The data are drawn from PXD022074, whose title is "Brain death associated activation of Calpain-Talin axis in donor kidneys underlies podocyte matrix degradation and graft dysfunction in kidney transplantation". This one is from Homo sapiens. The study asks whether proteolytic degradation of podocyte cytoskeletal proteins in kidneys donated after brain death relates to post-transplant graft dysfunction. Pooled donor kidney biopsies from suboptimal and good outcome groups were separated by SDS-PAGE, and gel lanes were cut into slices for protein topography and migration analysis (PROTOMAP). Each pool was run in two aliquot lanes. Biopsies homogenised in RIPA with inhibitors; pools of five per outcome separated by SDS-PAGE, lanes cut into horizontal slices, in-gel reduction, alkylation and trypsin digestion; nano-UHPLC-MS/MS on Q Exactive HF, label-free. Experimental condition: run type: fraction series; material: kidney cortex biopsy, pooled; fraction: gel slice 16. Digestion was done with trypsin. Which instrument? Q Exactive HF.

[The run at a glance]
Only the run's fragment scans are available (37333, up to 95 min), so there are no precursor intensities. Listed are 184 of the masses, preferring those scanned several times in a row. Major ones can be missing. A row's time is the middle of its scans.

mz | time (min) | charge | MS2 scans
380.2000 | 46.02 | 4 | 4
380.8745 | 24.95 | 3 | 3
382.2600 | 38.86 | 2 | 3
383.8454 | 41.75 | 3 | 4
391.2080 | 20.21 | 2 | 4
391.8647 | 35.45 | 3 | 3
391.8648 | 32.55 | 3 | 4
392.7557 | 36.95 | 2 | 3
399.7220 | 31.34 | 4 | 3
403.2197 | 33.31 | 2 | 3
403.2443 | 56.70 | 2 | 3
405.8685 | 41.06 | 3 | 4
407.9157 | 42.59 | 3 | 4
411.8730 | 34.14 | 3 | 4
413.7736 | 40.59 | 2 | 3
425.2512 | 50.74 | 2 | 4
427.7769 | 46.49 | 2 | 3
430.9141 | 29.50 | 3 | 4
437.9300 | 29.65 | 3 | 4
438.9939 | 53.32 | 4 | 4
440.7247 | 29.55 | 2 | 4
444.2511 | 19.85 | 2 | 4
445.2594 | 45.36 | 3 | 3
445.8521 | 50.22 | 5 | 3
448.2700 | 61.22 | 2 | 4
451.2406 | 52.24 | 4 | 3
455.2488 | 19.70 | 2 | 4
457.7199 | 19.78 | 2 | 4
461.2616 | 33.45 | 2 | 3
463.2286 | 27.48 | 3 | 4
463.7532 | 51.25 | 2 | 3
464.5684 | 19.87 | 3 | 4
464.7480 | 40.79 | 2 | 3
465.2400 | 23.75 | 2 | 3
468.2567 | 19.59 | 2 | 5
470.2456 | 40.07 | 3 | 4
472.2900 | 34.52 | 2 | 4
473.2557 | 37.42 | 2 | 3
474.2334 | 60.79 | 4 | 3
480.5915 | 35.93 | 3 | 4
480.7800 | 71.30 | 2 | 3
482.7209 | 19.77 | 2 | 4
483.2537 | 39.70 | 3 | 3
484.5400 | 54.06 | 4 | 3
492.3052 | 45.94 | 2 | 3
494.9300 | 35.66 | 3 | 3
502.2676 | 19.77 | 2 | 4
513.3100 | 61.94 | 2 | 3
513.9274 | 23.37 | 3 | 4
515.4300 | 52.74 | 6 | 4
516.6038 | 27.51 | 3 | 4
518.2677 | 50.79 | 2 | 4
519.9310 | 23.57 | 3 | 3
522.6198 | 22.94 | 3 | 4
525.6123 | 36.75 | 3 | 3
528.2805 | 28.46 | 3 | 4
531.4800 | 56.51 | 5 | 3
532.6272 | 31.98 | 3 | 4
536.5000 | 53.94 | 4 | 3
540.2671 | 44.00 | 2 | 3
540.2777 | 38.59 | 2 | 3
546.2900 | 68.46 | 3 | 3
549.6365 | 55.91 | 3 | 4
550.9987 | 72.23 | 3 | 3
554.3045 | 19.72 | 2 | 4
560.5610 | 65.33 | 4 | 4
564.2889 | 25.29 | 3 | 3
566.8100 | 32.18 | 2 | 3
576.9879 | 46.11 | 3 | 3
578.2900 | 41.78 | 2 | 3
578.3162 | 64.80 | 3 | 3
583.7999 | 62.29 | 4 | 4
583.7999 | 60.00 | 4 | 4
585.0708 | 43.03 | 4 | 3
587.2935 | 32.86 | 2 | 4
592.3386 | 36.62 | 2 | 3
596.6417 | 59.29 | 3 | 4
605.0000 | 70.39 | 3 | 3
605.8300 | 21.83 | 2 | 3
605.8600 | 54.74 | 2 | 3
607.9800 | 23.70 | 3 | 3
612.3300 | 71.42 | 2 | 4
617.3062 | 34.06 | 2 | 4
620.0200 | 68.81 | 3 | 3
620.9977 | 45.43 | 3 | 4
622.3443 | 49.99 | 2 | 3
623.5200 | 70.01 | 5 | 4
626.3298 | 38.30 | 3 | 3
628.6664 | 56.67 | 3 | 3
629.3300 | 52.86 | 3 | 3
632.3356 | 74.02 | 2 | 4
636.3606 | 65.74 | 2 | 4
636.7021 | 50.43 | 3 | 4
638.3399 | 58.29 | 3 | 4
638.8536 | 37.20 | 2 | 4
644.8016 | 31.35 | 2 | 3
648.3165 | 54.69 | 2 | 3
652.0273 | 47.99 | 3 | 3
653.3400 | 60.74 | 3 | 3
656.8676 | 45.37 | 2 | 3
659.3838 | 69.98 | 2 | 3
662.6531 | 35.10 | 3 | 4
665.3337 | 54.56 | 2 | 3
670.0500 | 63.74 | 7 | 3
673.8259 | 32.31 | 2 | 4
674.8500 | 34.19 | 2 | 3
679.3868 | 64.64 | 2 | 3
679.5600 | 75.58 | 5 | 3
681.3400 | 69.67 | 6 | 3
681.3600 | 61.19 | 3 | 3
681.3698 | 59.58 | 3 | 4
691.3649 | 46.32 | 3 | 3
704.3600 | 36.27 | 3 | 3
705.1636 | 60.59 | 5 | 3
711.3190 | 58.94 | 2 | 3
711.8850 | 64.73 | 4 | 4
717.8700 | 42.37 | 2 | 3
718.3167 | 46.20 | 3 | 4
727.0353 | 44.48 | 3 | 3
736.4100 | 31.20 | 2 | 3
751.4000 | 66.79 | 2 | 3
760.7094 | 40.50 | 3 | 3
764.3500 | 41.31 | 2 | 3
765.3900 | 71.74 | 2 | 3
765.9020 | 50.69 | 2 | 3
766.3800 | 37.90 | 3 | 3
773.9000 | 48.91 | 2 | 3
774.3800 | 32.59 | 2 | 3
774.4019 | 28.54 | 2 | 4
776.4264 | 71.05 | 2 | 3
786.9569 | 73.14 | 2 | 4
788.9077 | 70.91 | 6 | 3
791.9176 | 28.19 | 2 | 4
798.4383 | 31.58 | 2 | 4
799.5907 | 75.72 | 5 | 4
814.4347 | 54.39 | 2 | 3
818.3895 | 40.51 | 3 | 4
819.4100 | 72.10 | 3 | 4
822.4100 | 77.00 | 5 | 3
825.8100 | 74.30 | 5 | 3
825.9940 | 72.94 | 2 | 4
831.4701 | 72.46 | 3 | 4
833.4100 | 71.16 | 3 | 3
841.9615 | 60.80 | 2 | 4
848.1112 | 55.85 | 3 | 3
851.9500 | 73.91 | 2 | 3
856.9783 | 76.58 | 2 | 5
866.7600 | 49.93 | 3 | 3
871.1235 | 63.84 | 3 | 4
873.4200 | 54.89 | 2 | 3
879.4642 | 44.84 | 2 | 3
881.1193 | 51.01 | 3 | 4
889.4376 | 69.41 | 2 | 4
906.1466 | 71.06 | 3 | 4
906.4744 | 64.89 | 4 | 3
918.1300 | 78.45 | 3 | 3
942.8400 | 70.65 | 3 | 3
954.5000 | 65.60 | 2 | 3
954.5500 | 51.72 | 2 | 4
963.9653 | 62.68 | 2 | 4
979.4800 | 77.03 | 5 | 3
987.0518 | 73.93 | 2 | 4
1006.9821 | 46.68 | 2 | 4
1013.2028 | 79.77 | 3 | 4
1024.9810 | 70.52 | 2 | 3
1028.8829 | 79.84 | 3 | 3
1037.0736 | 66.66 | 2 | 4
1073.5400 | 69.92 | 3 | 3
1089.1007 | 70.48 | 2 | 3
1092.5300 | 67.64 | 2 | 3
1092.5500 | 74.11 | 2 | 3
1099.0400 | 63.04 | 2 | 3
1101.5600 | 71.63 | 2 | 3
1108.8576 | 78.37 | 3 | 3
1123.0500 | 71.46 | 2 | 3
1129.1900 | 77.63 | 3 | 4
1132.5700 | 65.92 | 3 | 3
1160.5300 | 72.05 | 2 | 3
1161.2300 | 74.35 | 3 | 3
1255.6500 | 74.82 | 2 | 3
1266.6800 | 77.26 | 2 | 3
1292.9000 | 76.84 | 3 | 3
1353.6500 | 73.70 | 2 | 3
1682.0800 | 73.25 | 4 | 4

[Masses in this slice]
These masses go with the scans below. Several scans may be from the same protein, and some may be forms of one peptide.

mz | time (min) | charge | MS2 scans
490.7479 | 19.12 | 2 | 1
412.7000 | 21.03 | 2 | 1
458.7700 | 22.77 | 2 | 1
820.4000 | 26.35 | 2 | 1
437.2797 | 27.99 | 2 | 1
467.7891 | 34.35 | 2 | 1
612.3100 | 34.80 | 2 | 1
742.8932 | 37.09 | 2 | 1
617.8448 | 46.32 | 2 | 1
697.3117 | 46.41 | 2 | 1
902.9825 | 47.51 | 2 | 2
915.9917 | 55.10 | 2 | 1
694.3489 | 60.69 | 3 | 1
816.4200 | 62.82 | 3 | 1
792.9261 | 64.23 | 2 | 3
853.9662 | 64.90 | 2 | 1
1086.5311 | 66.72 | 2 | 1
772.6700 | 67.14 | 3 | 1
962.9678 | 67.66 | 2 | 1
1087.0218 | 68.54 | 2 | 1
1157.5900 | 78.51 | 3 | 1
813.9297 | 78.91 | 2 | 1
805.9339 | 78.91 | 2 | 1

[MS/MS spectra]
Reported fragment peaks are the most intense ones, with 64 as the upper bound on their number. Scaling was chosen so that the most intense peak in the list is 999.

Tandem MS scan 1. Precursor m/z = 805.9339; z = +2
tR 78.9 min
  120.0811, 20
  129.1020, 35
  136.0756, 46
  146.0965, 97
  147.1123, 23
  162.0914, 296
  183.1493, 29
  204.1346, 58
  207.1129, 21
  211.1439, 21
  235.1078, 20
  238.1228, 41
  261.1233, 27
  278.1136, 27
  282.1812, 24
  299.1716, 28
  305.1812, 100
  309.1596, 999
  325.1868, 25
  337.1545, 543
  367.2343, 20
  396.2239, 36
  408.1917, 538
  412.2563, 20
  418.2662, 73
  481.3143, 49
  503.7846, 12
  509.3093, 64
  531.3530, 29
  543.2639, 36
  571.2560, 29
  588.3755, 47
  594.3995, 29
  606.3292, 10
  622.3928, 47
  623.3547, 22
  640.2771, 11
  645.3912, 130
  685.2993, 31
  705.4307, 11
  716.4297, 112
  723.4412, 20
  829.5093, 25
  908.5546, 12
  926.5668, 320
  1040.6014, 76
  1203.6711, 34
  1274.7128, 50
Possible peptides:
1. (+26.02)-FYAYNPLAGGLLTGK (0.90)
From: Aflatoxin B1 aldehyde reductase member 2 (AKR7A2, O43488) (or a close relative)
Peak assignments: {"309.1596": "a2", "337.1545": "b2", "408.1917": "b3", "926.5668": "y10", "645.3912": "y7", "716.4297": "y8", "305.1812": "y3", "146.0965": "a1", "1040.6014": "y11", "418.2662": "y4", "509.3093": "internal PLAGGL", "204.1346": "y2", "1274.7128": "y13", "588.3755": "y6", "136.0756": "imm Y", "543.2639": "a4", "396.2239": "internal NPLA", "129.1020": "y1-H2O", "1203.6711": "y12", "685.2993": "b5", "531.3530": "y5", "183.1493": "internal PL-CO", "571.2560": "b4", "299.1716": "internal LAGG", "278.1136": "internal YN", "325.1868": "internal NPL", "829.5093": "y9", "282.1812": "internal PLA", "147.1123": "y1", "207.1129": "internal YA-CO", "211.1439": "internal PL", "120.0811": "imm F", "235.1078": "internal YA", "908.5546": "y10-H2O"}

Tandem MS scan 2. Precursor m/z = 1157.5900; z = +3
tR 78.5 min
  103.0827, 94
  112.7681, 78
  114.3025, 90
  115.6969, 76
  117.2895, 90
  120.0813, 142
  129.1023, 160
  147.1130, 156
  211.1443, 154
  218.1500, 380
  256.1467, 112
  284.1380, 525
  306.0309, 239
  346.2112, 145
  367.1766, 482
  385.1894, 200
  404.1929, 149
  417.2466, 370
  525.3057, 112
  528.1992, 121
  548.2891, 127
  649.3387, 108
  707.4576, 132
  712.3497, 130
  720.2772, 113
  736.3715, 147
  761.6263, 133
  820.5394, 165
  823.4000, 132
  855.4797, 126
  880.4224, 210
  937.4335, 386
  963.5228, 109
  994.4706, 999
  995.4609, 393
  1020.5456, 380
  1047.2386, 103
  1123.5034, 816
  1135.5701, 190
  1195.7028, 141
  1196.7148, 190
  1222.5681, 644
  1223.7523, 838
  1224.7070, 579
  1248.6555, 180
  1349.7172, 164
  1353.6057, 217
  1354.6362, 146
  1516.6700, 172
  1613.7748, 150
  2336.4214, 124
Possible peptides:
1. LAGRVPLIGFAGAPWTLMTYMVEGGGSSTMAQAK as its M+2 isotope (0.99)
From: Uroporphyrinogen decarboxylase (UROD, P06132)
Peak assignments: {"994.4706": "y11", "1123.5034": "y12", "1222.5681": "y13", "284.1380": "internal PW", "367.1766": "internal PWT-H2O", "937.4335": "y10", "218.1500": "y2", "417.2466": "y4", "1353.6057": "y14", "880.4224": "y9", "385.1894": "internal PWT", "1516.6700": "y15", "820.5394": "b8", "129.1023": "y1-H2O", "147.1130": "y1", "211.1443": "internal PL", "736.3715": "y7", "346.2112": "y3", "120.0813": "imm F", "707.4576": "b7", "823.4000": "y8", "548.2891": "y5", "256.1467": "internal PW-CO", "649.3387": "y6"}

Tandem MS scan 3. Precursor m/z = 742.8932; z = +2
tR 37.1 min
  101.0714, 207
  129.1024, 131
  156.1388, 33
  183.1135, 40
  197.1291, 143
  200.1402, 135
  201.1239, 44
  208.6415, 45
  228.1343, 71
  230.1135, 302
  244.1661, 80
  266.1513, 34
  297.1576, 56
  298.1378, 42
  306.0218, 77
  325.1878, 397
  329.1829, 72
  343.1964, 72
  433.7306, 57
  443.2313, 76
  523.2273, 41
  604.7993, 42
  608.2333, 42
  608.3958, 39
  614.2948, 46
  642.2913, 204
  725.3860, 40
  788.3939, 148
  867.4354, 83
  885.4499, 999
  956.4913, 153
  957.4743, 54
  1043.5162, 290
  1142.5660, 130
Possible peptides:
1. ITQVSAPPAGSMTPK (0.90)
From: PTB domain-containing engulfment adapter protein 1 (GULP1, Q9UBP9)
Peak assignments: {"885.4499": "y9", "325.1878": "b3-H2O", "230.1135": "internal TQ", "1043.5162": "y11", "101.0714": "imm Q", "956.4913": "y10", "788.3939": "y8", "197.1291": "b2-H2O", "200.1402": "internal QV-CO", "129.1024": "y1-H2O", "1142.5660": "y12", "867.4354": "y9-H2O", "244.1661": "y2", "443.2313": "y9²⁺", "343.1964": "b3", "329.1829": "internal TQV", "228.1343": "internal QV", "266.1513": "internal APP"}

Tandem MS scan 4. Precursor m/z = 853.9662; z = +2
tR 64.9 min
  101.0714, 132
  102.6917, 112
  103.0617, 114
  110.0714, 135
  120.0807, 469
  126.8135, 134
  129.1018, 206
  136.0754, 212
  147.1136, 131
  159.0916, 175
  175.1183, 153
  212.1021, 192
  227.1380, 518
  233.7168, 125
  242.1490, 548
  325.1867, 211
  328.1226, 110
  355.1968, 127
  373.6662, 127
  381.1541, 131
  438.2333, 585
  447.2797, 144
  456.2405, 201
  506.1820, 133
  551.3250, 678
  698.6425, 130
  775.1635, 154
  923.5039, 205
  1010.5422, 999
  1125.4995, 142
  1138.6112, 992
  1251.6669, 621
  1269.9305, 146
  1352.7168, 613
Possible peptides:
1. (+42.01)-ALQTLQSSWVTFRK (0.99)
From: Phosphatidate cytidylyltransferase, mitochondrial (TAMM41, Q96BW9)
Peak assignments: {"1010.5422": "y8", "1138.6112": "y9", "551.3250": "y4", "1251.6669": "y10", "1352.7168": "y11", "438.2333": "b4-H2O", "242.1490": "internal LQ", "227.1380": "b2", "120.0807": "imm F", "129.1018": "y1-H2O", "923.5039": "y7", "456.2405": "b4", "159.0916": "imm W", "101.0714": "imm Q", "147.1136": "y1", "355.1968": "b3"}

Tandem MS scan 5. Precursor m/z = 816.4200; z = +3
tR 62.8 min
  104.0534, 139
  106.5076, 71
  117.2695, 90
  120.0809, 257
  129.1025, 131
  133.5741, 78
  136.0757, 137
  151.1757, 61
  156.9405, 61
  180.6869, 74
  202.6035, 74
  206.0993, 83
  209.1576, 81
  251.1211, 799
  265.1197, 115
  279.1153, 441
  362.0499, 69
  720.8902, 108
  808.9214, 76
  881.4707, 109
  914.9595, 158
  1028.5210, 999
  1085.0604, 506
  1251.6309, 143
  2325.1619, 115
Possible peptides:
1. MFIGGLSWDTSKKDLTEYLSR (0.90)
From: Heterogeneous nuclear ribonucleoprotein D-like (HNRNPDL, O14979)
Peak assignments: {"1028.5210": "y18²⁺", "251.1211": "a2", "1085.0604": "y19²⁺", "279.1153": "b2", "120.0809": "imm F", "914.9595": "y15²⁺", "104.0534": "imm M", "136.0757": "imm Y", "881.4707": "y7", "720.8902": "y12²⁺"}

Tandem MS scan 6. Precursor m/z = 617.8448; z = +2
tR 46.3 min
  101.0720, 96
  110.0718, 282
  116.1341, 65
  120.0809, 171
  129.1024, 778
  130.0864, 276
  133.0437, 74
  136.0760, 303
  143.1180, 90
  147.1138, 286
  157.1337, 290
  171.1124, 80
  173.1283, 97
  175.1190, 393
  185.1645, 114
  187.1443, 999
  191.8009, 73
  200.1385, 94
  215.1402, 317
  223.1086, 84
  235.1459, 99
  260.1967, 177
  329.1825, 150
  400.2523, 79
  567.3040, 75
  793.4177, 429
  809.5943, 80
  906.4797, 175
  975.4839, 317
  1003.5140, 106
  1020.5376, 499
Possible peptides:
1. TLNIFDRDLK (0.99)
From: Arginine-hydroxylase NDUFAF5, mitochondrial (NDUFAF5, Q5TEU4)
Peak assignments: {"187.1443": "a2", "129.1024": "y1-H2O", "1020.5376": "y8", "793.4177": "y6", "215.1402": "b2", "975.4839": "b8", "147.1138": "y1", "130.0864": "y1-NH3", "260.1967": "y2", "120.0809": "imm F", "329.1825": "b3", "1003.5140": "y8-NH3"}

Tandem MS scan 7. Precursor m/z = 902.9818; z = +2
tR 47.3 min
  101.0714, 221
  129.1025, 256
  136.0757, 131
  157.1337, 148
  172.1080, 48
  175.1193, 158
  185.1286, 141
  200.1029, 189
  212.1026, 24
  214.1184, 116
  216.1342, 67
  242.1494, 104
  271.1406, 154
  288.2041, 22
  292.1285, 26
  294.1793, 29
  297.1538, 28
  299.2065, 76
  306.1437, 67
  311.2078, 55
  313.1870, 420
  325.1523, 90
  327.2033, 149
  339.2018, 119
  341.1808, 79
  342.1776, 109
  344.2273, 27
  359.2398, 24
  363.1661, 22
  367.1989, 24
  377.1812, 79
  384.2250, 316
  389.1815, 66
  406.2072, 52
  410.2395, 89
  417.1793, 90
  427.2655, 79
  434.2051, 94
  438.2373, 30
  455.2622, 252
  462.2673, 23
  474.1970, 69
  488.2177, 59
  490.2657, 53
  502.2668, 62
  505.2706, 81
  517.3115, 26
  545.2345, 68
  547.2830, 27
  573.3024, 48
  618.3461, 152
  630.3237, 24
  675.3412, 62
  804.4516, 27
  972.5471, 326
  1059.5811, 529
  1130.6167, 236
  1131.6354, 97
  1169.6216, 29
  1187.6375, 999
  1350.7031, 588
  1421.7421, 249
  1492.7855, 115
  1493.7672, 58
Possible peptides:
1. ALQAAYGASAPSVTSAALR (0.99)
From: Aflatoxin B1 aldehyde reductase member 2 (AKR7A2, O43488)
Peak assignments: {"1187.6375": "y13", "1350.7031": "y14", "1059.5811": "y11", "313.1870": "b3", "972.5471": "y10", "384.2250": "b4", "455.2622": "b5", "1421.7421": "y15", "1130.6167": "y12", "101.0714": "imm Q", "200.1029": "internal QA", "175.1193": "y1", "271.1406": "internal QAA", "157.1337": "a2", "185.1286": "b2", "136.0757": "imm Y", "1492.7855": "y16", "242.1494": "internal LQ", "434.2051": "internal QAAY", "427.2655": "a5", "306.1437": "internal AAY", "675.3412": "b7", "172.1080": "internal QA-CO", "438.2373": "b5-NH3", "1169.6216": "y13-H2O", "804.4516": "y8", "517.3115": "y5", "292.1285": "internal AYG", "359.2398": "y3", "367.1989": "b4-NH3", "363.1661": "internal AAYG", "288.2041": "y2"}

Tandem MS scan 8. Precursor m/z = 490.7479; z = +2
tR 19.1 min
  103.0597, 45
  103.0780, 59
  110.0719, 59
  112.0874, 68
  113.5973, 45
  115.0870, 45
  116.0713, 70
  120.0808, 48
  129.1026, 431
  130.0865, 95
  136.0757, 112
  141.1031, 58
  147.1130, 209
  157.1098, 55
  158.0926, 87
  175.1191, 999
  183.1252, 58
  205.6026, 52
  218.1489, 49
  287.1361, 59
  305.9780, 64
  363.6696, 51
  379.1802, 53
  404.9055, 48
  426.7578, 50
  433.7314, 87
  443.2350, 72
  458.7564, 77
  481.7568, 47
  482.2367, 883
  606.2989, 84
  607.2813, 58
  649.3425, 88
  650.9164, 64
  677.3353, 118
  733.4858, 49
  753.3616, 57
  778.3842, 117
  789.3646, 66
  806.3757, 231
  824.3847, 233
Possible peptides:
1. RAQSYAER (0.99)
From: Phosphoribosyl pyrophosphate synthase-associated protein 1 (PRPSAP1, Q14558)
Peak assignments: {"175.1191": "y1", "482.2367": "precursor-NH3²⁺", "824.3847": "y7", "806.3757": "b7", "677.3353": "b6", "778.3842": "a7", "136.0757": "imm Y", "649.3425": "a6", "158.0926": "y1-NH3", "606.2989": "b5", "443.2350": "b4", "112.0874": "imm R-NH3", "287.1361": "y2-NH3", "607.2813": "y5-H2O", "753.3616": "y6", "157.1098": "y1-H2O"}

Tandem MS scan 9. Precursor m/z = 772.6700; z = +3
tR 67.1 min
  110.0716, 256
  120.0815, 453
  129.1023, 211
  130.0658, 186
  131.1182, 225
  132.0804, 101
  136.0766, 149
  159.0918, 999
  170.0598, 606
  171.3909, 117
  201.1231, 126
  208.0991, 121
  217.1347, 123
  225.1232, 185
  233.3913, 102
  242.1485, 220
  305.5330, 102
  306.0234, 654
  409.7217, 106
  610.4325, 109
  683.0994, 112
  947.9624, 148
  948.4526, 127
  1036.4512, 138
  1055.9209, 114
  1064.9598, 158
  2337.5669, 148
Possible peptides: no confident match

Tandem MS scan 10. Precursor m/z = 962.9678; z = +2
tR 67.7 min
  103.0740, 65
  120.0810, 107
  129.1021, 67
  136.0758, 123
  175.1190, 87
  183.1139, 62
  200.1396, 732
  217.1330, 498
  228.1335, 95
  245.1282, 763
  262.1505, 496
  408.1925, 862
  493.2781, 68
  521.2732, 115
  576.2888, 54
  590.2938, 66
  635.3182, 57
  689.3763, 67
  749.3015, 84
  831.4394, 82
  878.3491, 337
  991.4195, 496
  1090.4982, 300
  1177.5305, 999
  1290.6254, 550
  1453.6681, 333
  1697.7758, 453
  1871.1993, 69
Possible peptides:
1. NIPFYISVLEENEDSR (0.99)
From: Glycine N-acyltransferase-like protein 1 (GLYATL1, Q969I3)
Peak assignments: {"1177.5305": "y10", "408.1925": "internal PFY", "245.1282": "y2-NH3", "200.1396": "a2", "1290.6254": "y11", "991.4195": "y8", "262.1505": "y2", "1697.7758": "y14", "878.3491": "y7", "1453.6681": "y12", "1090.4982": "y9", "136.0758": "imm Y", "521.2732": "internal IPFY", "120.0810": "imm F", "228.1335": "b2", "175.1190": "y1", "749.3015": "y6", "635.3182": "b5"}

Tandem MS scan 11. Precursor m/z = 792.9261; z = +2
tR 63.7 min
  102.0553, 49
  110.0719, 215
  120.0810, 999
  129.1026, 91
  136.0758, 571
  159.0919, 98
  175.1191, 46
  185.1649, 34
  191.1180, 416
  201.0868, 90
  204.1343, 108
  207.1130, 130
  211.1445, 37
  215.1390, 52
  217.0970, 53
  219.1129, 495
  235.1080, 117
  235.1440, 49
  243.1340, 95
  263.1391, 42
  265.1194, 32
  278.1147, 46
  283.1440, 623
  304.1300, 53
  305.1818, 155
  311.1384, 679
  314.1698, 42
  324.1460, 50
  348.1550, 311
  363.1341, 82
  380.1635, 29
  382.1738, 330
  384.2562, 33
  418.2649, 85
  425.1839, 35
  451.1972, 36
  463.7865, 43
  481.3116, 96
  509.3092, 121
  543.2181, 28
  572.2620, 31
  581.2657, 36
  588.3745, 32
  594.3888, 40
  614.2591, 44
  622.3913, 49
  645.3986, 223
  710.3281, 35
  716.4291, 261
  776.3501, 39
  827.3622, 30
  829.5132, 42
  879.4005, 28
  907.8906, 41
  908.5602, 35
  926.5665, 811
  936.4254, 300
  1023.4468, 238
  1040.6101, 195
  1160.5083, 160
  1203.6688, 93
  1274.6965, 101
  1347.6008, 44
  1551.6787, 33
Compared with scan 1, the neutral mass is about 26.02 Da lighter. Recurring here: that scan's y4, y6, y7, y8, y9, y10, y11 and y12. Moved by the same mass: that scan's b2 to 311.1384, b3 to 382.1738.
Possible peptides:
1. FYAYNPLAGGLLTGK (0.99)
From: Aflatoxin B1 aldehyde reductase member 2 (AKR7A2, O43488) (or a close relative)
Peak assignments: {"120.0810": "imm F", "926.5665": "y10", "311.1384": "b2", "283.1440": "a2", "136.0758": "imm Y", "382.1738": "b3", "716.4291": "y8", "645.3986": "y7", "1040.6101": "y11", "305.1818": "y3", "207.1130": "internal YA-CO", "509.3092": "internal PLAGGL", "235.1080": "internal YA", "204.1343": "y2", "1203.6688": "y12", "129.1026": "y1-H2O", "418.2649": "y4", "215.1390": "internal LT", "278.1147": "internal YN", "463.7865": "y10²⁺", "829.5132": "y9", "211.1445": "internal PL", "908.5602": "y10-H2O", "588.3745": "y6"}

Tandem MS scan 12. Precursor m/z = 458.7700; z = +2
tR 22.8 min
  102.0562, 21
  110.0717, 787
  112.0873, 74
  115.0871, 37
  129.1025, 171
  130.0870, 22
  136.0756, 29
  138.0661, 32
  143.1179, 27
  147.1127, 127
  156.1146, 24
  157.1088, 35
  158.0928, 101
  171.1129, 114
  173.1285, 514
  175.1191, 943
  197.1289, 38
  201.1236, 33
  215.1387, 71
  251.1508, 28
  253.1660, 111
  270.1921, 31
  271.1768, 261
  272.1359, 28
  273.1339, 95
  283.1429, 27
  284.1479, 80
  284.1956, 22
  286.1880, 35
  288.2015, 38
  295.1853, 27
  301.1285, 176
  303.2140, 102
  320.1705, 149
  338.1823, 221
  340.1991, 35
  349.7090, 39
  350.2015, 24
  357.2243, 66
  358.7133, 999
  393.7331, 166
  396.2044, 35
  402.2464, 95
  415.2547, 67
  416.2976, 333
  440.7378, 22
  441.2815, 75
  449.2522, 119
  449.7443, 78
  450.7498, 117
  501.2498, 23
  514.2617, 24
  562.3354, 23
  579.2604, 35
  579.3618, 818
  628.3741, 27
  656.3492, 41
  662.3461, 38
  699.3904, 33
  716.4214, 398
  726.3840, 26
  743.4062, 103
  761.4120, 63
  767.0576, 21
Possible peptides:
1. SLHYIKR (0.99)
From: Glycine N-acyltransferase-like protein 1 (GLYATL1, Q969I3)
Peak assignments: {"358.7133": "y5²⁺", "175.1191": "y1", "579.3618": "y4", "110.0717": "imm H", "173.1285": "a2", "716.4214": "y5", "416.2976": "y3", "338.1823": "b3", "301.1285": "internal HY", "320.1705": "b3-H2O", "303.2140": "y2", "158.0928": "y1-NH3", "273.1339": "internal HY-CO", "112.0873": "imm R-NH3", "415.2547": "y6²⁺", "157.1088": "y1-H2O", "286.1880": "y2-NH3", "699.3904": "y5-NH3", "201.1236": "b2", "136.0756": "imm Y", "251.1508": "internal LH", "350.2015": "y5-NH3²⁺", "562.3354": "y4-NH3", "501.2498": "b4"}

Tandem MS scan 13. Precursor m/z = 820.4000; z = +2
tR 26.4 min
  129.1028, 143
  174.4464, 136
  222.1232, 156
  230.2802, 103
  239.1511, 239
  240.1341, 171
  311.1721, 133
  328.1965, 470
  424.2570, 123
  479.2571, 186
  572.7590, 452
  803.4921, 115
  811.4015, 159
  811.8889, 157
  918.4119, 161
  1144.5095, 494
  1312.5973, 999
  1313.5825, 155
Possible peptides:
1. QKAPAPEAEDEEVAR (0.60)
2. another sequence or form (0.40)
From: Retinol dehydrogenase 13 (RDH13, Q8NBN7), if the peptide is right
Peak assignments: {"1312.5973": "y12", "1144.5095": "y10", "328.1965": "b3", "572.7590": "y10²⁺", "239.1511": "b2-H2O", "479.2571": "b5-NH3", "240.1341": "b2-NH3", "918.4119": "y8", "811.8889": "precursor-NH3²⁺", "311.1721": "b3-NH3"}

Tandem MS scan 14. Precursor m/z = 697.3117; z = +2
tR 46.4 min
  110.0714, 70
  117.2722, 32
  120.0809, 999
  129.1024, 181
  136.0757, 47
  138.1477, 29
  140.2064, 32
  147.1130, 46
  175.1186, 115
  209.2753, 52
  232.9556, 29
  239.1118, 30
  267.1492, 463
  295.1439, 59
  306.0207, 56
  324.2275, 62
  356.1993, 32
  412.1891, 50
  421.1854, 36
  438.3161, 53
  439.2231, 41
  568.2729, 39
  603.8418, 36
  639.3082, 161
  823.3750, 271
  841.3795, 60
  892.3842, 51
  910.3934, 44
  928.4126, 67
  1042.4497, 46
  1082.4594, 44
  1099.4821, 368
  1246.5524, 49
Possible peptides:
1. FFGNSW(+15.99)AETYR (0.90)
From: Aflatoxin B1 aldehyde reductase member 2 (AKR7A2, O43488)
Peak assignments: {"120.0809": "imm F", "267.1492": "a2", "1099.4821": "y9", "823.3750": "y6-H2O", "639.3082": "y5", "175.1186": "y1", "928.4126": "y7", "841.3795": "y6", "295.1439": "b2", "412.1891": "y6-H2O²⁺", "1246.5524": "y10", "136.0757": "imm Y", "1042.4497": "y8", "910.3934": "y7-H2O", "1082.4594": "y9-NH3", "439.2231": "y3", "568.2729": "y4"}

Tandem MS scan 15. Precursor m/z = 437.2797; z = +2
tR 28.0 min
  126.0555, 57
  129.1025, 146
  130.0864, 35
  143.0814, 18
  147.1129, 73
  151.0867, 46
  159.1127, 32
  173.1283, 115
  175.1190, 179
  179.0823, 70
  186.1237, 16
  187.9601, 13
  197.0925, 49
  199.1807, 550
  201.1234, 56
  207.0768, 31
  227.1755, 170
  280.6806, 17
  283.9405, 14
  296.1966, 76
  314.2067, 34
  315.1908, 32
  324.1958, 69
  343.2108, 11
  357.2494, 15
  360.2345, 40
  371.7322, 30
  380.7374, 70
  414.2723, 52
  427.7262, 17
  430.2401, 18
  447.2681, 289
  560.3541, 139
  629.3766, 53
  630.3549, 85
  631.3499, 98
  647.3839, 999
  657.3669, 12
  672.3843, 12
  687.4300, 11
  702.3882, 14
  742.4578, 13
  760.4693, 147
Possible peptides:
1. LLSISGKR (0.99)
From: Nucleophosmin (NPM1, P06748)
Peak assignments: {"647.3839": "y6", "199.1807": "a2", "447.2681": "y4", "175.1190": "y1", "227.1755": "b2", "760.4693": "y7", "560.3541": "y5", "173.1283": "internal LS-CO", "630.3549": "y6-NH3", "296.1966": "b3-H2O", "380.7374": "y7²⁺", "324.1958": "y6²⁺", "201.1234": "internal LS", "629.3766": "y6-H2O", "360.2345": "y3", "314.2067": "b3", "315.1908": "y6-H2O²⁺", "371.7322": "y7-H2O²⁺", "430.2401": "y4-NH3", "280.6806": "y5²⁺", "186.1237": "internal GK", "742.4578": "y7-H2O", "343.2108": "y3-NH3"}

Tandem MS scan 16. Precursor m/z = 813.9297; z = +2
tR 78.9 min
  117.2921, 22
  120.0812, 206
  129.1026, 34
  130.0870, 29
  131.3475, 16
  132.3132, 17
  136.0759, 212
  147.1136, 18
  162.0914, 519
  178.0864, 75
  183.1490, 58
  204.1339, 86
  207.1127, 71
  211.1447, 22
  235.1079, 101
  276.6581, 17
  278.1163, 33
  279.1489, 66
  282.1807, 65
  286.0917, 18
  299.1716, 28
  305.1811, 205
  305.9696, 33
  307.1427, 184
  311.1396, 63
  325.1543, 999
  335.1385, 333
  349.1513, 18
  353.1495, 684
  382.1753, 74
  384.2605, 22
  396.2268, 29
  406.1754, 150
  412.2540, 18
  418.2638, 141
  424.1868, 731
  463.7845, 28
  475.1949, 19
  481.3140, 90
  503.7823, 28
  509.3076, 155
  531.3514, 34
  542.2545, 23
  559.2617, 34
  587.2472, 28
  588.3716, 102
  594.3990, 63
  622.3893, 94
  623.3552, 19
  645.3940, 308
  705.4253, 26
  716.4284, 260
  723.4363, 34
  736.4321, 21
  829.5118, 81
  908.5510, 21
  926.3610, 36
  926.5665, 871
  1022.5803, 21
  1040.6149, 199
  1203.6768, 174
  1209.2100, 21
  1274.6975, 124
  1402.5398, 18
Compared with scan 11, this peptide measures about 42.01 Da heavier. The peaks in common include that scan's y6, y7, y8, y9, y10, y10²⁺, y11 and y12. Shifted by that mass: scan 11's b2 to 353.1495, b3 to 424.1868.
Possible peptides:
1. (+42.01)-FYAYNPLAGGLLTGK (0.80)
2. another sequence or form (0.20)
From: Aflatoxin B1 aldehyde reductase member 2 (AKR7A2, O43488) (or a close relative), if the peptide is right
Peak assignments: {"325.1543": "a2", "926.5665": "y10", "424.1868": "b3", "353.1495": "b2", "162.0914": "a1", "335.1385": "b2-H2O", "645.3940": "y7", "716.4284": "y8", "136.0759": "imm Y", "120.0812": "imm F", "305.1811": "y3", "1040.6149": "y11", "1203.6768": "y12", "509.3076": "internal PLAGGL", "406.1754": "b3-H2O", "418.2638": "y4", "1274.6975": "y13", "588.3716": "y6", "235.1079": "internal YA", "204.1339": "y2", "829.5118": "y9", "207.1127": "internal YA-CO", "282.1807": "internal PLA", "183.1490": "internal PL-CO", "129.1026": "y1-H2O", "531.3514": "y5", "396.2268": "internal NPLA", "130.0870": "y1-NH3", "463.7845": "y10²⁺", "299.1716": "internal LAGG", "587.2472": "b4", "211.1447": "internal PL", "908.5510": "y10-H2O", "349.1513": "internal AYN", "147.1136": "y1"}

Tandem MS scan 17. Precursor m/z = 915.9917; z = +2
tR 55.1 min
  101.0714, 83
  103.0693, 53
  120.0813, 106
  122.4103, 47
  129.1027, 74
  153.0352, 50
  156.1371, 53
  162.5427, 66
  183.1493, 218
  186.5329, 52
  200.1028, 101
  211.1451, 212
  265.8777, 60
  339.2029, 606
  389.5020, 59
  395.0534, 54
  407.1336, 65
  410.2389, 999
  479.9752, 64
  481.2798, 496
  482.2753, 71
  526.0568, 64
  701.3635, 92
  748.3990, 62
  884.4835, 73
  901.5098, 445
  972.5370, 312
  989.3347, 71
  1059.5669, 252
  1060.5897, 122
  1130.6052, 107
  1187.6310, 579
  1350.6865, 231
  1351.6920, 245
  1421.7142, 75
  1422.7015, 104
Compared with scan 7, this peptide measures about 26.02 Da heavier. Recurring here: scan 7's y10, y11, y12, y13, y14 and y15. Moved by the same mass: that scan's b2 to 211.1451, b3 to 339.2029, b4 to 410.2389, b5 to 481.2798, b7 to 701.3635.
Possible peptides:
1. (+26.02)-ALQAAYGASAPSVTSAALR (0.90)
From: Aflatoxin B1 aldehyde reductase member 2 (AKR7A2, O43488)
Peak assignments: {"410.2389": "b4", "339.2029": "b3", "1187.6310": "y13", "481.2798": "b5", "901.5098": "y9", "972.5370": "y10", "1059.5669": "y11", "1351.6920": "y14 isotope", "1350.6865": "y14", "183.1493": "a2", "211.1451": "b2", "1130.6052": "y12", "200.1028": "internal QA", "701.3635": "b7", "101.0714": "imm Q", "1421.7142": "y15", "884.4835": "y9-NH3"}

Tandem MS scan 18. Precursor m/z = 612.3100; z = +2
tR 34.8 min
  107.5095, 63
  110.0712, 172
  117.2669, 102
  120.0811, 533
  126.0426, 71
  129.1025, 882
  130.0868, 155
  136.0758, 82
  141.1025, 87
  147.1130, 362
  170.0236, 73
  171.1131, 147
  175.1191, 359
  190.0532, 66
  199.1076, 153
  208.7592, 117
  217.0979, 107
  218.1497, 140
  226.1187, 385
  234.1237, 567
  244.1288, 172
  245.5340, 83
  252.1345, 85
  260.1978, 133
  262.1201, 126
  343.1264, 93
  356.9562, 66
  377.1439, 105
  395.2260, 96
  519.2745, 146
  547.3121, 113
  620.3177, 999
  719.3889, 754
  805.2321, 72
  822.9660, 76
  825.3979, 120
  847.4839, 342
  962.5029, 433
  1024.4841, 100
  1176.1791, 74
Possible peptides:
1. NFDKVTGMGVR (0.90)
From: Caspase-7 (CASP7, P55210)
Peak assignments: {"620.3177": "y6", "719.3889": "y7", "234.1237": "a2", "120.0811": "imm F", "962.5029": "y9", "175.1191": "y1", "847.4839": "y8", "244.1288": "internal DK", "519.2745": "y5", "262.1201": "b2", "377.1439": "b3"}

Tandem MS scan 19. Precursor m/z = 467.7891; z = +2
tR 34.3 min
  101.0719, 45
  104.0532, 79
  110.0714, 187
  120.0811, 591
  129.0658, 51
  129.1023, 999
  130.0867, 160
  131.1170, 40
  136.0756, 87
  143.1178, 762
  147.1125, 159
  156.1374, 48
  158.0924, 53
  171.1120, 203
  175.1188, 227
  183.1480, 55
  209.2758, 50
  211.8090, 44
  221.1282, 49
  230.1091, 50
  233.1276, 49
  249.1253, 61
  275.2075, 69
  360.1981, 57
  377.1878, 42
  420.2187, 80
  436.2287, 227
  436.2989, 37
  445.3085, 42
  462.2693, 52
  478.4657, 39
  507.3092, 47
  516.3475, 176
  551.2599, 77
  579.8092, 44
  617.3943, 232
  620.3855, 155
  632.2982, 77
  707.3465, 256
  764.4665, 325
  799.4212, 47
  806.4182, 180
Possible peptides:
1. GIFTAGLKK (0.99)
From: a variant or close relative of Phosphatidate cytidylyltransferase, mitochondrial (TAMM41, Q96BW9)
Peak assignments: {"129.1023": "y1-H2O", "143.1178": "a2", "120.0811": "imm F", "764.4665": "y7", "617.3943": "y6", "171.1120": "b2", "516.3475": "y5", "130.0867": "y1-NH3", "147.1125": "y1", "275.2075": "y2", "129.0658": "internal AG", "101.0719": "internal AG-CO", "445.3085": "y4"}

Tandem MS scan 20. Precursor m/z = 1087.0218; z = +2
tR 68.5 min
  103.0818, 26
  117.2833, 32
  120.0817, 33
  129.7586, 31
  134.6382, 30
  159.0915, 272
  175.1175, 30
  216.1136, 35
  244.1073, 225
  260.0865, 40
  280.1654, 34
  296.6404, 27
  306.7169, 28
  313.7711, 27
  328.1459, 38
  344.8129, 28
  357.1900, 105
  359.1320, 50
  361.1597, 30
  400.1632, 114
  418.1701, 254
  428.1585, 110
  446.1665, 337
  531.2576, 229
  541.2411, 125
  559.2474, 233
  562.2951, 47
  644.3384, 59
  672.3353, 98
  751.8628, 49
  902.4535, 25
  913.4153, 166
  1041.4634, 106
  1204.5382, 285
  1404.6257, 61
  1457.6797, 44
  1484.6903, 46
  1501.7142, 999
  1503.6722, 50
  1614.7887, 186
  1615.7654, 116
Possible peptides:
1. SN(+0.98)GWILPTVYQGMYNATTR (0.95)
From: Aflatoxin B1 aldehyde reductase member 2 (AKR7A2, O43488)
Peak assignments: {"1501.7142": "y13", "446.1665": "b4", "1204.5382": "y10", "159.0915": "imm W", "418.1701": "a4", "559.2474": "b5", "531.2576": "a5", "244.1073": "internal GW", "1614.7887": "y14", "913.4153": "y8", "541.2411": "b5-H2O", "428.1585": "b4-H2O", "1041.4634": "y9", "357.1900": "internal GWI", "672.3353": "b6", "644.3384": "a6", "359.1320": "internal N(+0.98)GW", "562.2951": "y5", "1484.6903": "y13-NH3", "260.0865": "b3", "216.1136": "internal GW-CO", "175.1175": "y1"}

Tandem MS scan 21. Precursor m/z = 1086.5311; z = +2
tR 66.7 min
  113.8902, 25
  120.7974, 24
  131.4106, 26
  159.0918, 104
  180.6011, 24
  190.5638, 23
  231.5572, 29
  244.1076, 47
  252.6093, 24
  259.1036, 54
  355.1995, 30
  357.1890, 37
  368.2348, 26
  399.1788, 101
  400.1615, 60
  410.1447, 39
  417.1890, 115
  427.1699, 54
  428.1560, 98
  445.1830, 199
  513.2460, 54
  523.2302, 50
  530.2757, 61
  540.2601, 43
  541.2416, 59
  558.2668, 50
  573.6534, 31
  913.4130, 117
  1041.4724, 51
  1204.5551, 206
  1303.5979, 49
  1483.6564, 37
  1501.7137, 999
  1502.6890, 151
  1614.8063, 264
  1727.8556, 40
Compared with scan 20, this peptide measures about 0.98 Da lighter. Shared peaks include that scan's y8, y9, y10, y13 and y14. Shifted by that mass: scan 20's b3 to 259.1036, b4 to 445.1830, b5 to 558.2668.
Possible peptides:
1. SNGWILPTVYQGMYNATTR (0.90)
From: Aflatoxin B1 aldehyde reductase member 2 (AKR7A2, O43488)
Peak assignments: {"1501.7137": "y13", "1614.8063": "y14", "1204.5551": "y10", "445.1830": "b4", "913.4130": "y8", "417.1890": "a4", "159.0918": "imm W", "428.1560": "b4-NH3", "530.2757": "a5", "541.2416": "b5-NH3", "259.1036": "b3", "427.1699": "b4-H2O", "1041.4724": "y9", "558.2668": "b5", "1303.5979": "y11", "244.1076": "internal GW", "540.2601": "b5-H2O", "1727.8556": "y15", "357.1890": "internal GWI"}

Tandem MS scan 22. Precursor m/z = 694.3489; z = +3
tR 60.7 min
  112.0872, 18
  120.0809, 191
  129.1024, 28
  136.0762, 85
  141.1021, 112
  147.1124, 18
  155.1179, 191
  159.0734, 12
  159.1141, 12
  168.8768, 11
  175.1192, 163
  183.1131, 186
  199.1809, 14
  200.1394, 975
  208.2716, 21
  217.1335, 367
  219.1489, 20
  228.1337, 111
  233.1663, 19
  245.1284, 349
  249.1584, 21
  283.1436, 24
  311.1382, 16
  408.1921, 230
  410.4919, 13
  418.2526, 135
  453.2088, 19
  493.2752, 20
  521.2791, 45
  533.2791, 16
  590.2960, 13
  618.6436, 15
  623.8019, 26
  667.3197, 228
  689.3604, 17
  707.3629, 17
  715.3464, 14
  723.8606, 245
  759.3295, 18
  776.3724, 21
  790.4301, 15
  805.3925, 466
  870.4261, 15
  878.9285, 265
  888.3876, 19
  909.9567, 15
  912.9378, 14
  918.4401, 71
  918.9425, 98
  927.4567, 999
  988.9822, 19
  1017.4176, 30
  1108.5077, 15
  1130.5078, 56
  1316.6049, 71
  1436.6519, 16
Against scan 10, the neutral mass is about 156.10 Da heavier. The peaks in common include scan 10's b2 and y1. Moved by the same mass: that scan's y2 to 418.2526 (y3 here).
Possible peptides:
1. NIPFYISVLEENEDSRR (0.99)
From: Glycine N-acyltransferase-like protein 1 (GLYATL1, Q969I3)
Peak assignments: {"927.4567": "y15²⁺", "200.1394": "a2", "805.3925": "y13²⁺", "217.1335": "internal PF-CO", "245.1284": "internal PF", "878.9285": "y14²⁺", "723.8606": "y12²⁺", "408.1921": "internal PFY", "667.3197": "y11²⁺", "120.0809": "imm F", "175.1192": "y1", "418.2526": "y3", "228.1337": "b2", "918.9425": "y15-NH3²⁺", "136.0762": "imm Y", "1316.6049": "y11-NH3", "918.4401": "y15-H2O²⁺", "1130.5078": "y9-NH3", "521.2791": "internal IPFY", "1017.4176": "y8-NH3", "623.8019": "y10²⁺", "283.1436": "internal FY-CO", "776.3724": "y6", "453.2088": "y7²⁺", "888.3876": "y7-NH3", "759.3295": "y6-NH3", "112.0872": "imm R-NH3", "311.1382": "internal FY", "533.2791": "y4", "618.6436": "y15³⁺", "870.4261": "y14-NH3²⁺", "715.3464": "y12-NH3²⁺"}

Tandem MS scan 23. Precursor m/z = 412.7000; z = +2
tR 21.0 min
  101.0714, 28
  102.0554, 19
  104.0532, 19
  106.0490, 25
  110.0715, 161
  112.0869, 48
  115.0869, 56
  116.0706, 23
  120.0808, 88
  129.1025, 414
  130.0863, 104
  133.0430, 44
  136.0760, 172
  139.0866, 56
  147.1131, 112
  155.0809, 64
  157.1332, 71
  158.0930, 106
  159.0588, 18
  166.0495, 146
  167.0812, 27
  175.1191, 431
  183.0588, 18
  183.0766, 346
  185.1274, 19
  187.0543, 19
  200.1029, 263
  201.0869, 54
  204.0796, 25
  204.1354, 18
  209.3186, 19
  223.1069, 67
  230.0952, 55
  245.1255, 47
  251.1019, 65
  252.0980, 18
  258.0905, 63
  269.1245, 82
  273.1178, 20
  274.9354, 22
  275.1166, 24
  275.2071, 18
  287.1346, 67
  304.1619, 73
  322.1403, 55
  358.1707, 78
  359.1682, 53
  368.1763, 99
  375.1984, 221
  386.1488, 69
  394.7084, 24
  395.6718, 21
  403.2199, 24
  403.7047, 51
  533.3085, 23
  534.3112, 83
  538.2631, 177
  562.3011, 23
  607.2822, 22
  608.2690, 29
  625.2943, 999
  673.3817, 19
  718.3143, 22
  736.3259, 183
Possible peptides:
1. AQSYAER (0.99)
From: Phosphoribosyl pyrophosphate synthase-associated protein 1 (PRPSAP1, Q14558)
Peak assignments: {"625.2943": "y5", "175.1191": "y1", "183.0766": "b2-NH3", "200.1029": "b2", "375.1984": "y3", "736.3259": "y6-NH3", "538.2631": "y4", "136.0760": "imm Y", "158.0930": "y1-NH3", "368.1763": "y6-H2O²⁺", "269.1245": "b3-H2O", "358.1707": "y3-NH3", "304.1619": "y2", "287.1346": "b3", "223.1069": "internal SY-CO", "251.1019": "internal SY", "322.1403": "internal SYA", "201.0869": "internal AE", "112.0869": "imm R-NH3", "608.2690": "y5-NH3", "101.0714": "imm Q", "607.2822": "y5-H2O", "102.0554": "imm E"}

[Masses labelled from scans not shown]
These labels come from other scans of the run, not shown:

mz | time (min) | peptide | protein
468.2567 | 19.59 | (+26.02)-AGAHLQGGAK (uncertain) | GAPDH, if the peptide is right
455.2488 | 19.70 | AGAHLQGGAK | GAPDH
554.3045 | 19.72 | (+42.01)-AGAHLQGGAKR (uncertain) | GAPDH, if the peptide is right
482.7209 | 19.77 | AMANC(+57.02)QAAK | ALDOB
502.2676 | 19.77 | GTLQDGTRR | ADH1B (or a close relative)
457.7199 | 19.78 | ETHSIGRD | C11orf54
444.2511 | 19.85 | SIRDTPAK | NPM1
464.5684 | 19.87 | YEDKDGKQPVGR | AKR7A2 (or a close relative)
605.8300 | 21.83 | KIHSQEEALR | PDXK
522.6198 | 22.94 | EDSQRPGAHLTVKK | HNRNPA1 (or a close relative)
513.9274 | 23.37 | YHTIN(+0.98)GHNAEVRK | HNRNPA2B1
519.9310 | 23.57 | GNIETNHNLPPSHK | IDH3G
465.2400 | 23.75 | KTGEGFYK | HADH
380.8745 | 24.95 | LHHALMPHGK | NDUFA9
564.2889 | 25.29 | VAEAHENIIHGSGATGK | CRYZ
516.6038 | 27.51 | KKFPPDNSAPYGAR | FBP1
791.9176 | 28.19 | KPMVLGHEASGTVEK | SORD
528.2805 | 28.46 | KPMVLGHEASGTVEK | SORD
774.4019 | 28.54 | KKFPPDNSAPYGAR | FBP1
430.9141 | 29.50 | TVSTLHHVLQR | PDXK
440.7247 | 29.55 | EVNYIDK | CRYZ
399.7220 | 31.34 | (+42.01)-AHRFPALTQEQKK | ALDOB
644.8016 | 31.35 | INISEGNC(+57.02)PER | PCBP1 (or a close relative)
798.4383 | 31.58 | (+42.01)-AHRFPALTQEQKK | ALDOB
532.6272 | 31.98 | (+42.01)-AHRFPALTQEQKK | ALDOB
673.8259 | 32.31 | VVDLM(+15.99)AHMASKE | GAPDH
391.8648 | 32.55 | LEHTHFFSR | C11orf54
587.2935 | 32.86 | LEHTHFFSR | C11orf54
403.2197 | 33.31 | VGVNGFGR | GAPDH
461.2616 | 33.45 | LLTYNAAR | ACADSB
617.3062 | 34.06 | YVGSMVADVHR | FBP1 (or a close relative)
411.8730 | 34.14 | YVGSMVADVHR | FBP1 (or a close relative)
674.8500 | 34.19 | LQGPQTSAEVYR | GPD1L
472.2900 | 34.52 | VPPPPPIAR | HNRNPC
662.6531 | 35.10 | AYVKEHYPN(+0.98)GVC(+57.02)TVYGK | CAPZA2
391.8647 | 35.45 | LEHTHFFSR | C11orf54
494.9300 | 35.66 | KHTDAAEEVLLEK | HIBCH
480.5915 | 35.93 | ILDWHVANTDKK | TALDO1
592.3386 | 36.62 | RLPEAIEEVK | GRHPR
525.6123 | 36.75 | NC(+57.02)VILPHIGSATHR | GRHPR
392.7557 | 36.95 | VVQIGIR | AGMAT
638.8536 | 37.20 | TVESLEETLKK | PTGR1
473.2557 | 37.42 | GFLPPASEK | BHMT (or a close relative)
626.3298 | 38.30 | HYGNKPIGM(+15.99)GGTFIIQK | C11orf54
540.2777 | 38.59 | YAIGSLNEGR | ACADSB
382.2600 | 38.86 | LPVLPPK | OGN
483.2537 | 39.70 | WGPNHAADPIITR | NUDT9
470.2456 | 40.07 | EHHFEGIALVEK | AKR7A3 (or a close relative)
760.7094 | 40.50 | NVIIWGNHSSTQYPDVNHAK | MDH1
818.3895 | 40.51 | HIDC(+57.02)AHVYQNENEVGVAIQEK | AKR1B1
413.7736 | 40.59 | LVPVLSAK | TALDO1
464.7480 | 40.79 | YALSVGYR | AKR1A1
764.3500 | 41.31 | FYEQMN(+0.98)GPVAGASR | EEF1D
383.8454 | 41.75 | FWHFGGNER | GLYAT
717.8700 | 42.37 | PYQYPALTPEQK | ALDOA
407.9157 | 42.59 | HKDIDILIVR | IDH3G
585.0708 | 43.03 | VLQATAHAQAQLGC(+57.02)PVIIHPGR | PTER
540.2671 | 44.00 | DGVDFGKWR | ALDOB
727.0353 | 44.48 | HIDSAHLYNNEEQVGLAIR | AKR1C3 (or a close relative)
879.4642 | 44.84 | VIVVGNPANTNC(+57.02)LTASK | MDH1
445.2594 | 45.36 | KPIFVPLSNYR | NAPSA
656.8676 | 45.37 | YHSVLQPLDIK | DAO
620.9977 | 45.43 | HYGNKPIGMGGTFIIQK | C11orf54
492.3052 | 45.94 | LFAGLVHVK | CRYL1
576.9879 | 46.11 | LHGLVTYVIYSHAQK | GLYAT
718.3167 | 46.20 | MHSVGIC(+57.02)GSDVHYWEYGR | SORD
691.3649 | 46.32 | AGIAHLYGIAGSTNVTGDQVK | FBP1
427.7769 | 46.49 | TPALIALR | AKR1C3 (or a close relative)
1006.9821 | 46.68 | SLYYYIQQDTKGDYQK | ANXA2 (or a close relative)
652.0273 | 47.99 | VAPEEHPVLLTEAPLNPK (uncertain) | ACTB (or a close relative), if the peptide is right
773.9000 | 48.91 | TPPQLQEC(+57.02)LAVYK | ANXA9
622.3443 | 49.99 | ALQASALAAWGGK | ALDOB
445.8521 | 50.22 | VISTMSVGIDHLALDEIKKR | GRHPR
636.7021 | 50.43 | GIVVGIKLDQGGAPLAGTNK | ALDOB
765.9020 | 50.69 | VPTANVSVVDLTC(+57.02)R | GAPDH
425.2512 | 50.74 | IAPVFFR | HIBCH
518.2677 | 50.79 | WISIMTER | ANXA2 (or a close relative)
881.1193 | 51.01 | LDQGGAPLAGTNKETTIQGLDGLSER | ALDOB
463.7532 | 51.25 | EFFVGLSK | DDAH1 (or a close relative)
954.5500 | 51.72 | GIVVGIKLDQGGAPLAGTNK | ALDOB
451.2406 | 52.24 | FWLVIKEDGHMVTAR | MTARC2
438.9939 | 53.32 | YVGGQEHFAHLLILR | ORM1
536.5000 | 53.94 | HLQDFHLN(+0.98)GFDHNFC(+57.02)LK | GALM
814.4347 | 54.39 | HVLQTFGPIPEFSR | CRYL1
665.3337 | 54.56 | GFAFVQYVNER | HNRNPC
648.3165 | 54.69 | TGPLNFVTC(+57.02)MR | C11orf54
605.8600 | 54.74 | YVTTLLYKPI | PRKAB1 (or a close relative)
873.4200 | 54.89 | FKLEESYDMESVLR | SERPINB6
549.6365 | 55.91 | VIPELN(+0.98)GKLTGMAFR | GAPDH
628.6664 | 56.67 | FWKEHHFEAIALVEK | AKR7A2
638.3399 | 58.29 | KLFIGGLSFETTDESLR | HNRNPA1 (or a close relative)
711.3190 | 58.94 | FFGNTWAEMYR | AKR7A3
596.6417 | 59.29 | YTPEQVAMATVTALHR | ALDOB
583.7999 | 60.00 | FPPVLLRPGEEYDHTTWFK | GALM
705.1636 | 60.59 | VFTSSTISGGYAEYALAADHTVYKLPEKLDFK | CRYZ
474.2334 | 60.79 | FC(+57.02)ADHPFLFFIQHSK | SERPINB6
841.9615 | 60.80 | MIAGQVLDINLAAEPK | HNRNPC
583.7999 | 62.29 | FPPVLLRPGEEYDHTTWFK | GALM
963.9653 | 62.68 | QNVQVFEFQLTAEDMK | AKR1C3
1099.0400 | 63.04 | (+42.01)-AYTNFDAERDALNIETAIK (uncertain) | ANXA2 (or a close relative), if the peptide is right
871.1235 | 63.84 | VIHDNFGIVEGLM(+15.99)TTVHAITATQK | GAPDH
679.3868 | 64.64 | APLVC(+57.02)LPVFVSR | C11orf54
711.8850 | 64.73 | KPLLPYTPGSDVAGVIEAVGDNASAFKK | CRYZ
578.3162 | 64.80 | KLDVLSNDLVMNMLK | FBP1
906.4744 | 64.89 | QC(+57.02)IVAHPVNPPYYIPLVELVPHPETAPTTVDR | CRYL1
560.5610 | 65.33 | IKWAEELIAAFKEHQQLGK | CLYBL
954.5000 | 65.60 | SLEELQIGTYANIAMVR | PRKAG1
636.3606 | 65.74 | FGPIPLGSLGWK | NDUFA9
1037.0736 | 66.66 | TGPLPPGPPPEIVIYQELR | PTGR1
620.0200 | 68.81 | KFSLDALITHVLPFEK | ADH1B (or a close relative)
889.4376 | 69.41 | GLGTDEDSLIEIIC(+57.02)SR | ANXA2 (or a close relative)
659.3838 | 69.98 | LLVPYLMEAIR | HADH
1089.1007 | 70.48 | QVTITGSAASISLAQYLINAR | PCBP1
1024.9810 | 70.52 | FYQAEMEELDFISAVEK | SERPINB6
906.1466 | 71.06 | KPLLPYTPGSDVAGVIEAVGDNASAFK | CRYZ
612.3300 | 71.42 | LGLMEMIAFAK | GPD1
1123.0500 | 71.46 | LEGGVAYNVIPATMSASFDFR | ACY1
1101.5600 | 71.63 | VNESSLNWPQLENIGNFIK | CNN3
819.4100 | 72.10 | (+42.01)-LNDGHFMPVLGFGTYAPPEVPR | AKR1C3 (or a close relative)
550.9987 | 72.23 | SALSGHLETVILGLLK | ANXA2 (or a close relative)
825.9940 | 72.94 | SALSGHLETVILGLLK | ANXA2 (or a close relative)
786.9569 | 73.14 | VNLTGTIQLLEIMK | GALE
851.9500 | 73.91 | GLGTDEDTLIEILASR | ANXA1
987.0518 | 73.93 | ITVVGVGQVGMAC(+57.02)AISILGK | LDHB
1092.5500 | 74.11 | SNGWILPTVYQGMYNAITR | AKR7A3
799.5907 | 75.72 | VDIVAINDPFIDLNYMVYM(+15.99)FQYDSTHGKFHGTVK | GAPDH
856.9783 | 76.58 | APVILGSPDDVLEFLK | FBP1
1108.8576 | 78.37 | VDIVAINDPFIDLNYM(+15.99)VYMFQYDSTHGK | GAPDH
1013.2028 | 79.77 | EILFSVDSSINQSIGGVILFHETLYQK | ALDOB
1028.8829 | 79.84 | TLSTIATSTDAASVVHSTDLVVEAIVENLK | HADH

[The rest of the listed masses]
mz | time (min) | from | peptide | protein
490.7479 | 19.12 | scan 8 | RAQSYAER | PRPSAP1
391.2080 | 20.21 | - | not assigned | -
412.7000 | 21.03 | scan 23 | AQSYAER | PRPSAP1
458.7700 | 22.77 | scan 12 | SLHYIKR | GLYATL1
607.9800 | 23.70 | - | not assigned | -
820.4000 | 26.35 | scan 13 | QKAPAPEAEDEEVAR (uncertain) | RDH13, if the peptide is right
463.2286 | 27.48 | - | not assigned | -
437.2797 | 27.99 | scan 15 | LLSISGKR | NPM1
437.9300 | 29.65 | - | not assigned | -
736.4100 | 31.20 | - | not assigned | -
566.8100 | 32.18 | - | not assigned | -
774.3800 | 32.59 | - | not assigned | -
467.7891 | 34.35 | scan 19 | GIFTAGLKK | a variant or close relative of TAMM41
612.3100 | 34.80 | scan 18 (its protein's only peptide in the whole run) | NFDKVTGMGVR | CASP7 (rests on one peptide)
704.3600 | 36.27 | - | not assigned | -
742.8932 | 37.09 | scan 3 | ITQVSAPPAGSMTPK | GULP1
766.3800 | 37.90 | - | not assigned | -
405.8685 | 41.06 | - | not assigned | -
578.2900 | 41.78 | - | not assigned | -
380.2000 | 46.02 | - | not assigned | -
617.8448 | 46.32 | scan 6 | TLNIFDRDLK | NDUFAF5
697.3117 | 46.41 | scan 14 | FFGNSW(+15.99)AETYR | AKR7A2
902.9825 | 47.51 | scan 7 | ALQAAYGASAPSVTSAALR | AKR7A2
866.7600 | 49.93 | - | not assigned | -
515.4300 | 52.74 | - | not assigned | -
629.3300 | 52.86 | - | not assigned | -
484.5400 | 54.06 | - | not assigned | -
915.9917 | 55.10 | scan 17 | (+26.02)-ALQAAYGASAPSVTSAALR | AKR7A2
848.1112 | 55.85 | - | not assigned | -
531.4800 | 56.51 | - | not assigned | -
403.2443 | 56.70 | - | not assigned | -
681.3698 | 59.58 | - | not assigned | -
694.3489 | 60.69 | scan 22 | NIPFYISVLEENEDSRR | GLYATL1
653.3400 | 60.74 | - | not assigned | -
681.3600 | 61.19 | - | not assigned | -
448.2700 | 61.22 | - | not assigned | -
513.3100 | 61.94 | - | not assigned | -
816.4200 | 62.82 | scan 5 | MFIGGLSWDTSKKDLTEYLSR | HNRNPDL
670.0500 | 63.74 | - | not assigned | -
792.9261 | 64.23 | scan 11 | FYAYNPLAGGLLTGK | AKR7A2 (or a close relative)
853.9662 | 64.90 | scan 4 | (+42.01)-ALQTLQSSWVTFRK | TAMM41
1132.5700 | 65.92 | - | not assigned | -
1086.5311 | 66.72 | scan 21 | SNGWILPTVYQGMYNATTR | AKR7A2
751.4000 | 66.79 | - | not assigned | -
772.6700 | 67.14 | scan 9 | not assigned | -
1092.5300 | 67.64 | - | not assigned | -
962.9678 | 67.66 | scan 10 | NIPFYISVLEENEDSR | GLYATL1
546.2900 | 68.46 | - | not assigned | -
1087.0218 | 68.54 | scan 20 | SN(+0.98)GWILPTVYQGMYNATTR | AKR7A2
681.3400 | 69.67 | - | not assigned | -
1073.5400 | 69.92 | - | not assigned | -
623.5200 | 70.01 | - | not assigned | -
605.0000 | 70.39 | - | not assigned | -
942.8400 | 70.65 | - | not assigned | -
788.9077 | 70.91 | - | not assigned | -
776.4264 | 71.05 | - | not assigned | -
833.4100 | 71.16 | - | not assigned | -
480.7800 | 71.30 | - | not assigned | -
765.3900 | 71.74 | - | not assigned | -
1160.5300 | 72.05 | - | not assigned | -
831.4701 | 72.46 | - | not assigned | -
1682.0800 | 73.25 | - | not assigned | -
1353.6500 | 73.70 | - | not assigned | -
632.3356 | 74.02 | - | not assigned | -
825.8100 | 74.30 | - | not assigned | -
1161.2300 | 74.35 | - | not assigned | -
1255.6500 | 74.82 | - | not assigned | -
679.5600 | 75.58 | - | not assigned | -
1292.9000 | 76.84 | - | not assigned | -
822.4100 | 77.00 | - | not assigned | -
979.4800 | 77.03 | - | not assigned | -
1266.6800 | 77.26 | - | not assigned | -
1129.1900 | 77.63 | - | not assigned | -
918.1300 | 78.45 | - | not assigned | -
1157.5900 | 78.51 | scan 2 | LAGRVPLIGFAGAPWTLMTYMVEGGGSSTMAQAK as its M+2 isotope | UROD
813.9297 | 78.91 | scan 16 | (+42.01)-FYAYNPLAGGLLTGK (uncertain) | AKR7A2 (or a close relative), if the peptide is right
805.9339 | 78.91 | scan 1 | (+26.02)-FYAYNPLAGGLLTGK | AKR7A2 (or a close relative)

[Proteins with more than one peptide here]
- Scans 1, 7, 11, 14, 17, 20 and 21: 4 peptides of Aflatoxin B1 aldehyde reductase member 2 (AKR7A2, O43488). These scans cover residues 187-205, 222-236, 251-261 and 279-297 of its 359 residues. 1 of the peptides could also come from a close relative. Scan 16 may belong here too.
- Scans 4 and 19: 2 peptides of Phosphatidate cytidylyltransferase, mitochondrial (TAMM41, Q96BW9) or of its close relatives.
- Scans 8 and 23: 2 peptides of Phosphoribosyl pyrophosphate synthase-associated protein 1 (PRPSAP1, Q14558). These scans cover residues 183-190 of its 356 residues.
- Scans 10, 12 and 22: 3 peptides of Glycine N-acyltransferase-like protein 1 (GLYATL1, Q969I3). These scans cover residues 194-200 and 259-275 of its 302 residues.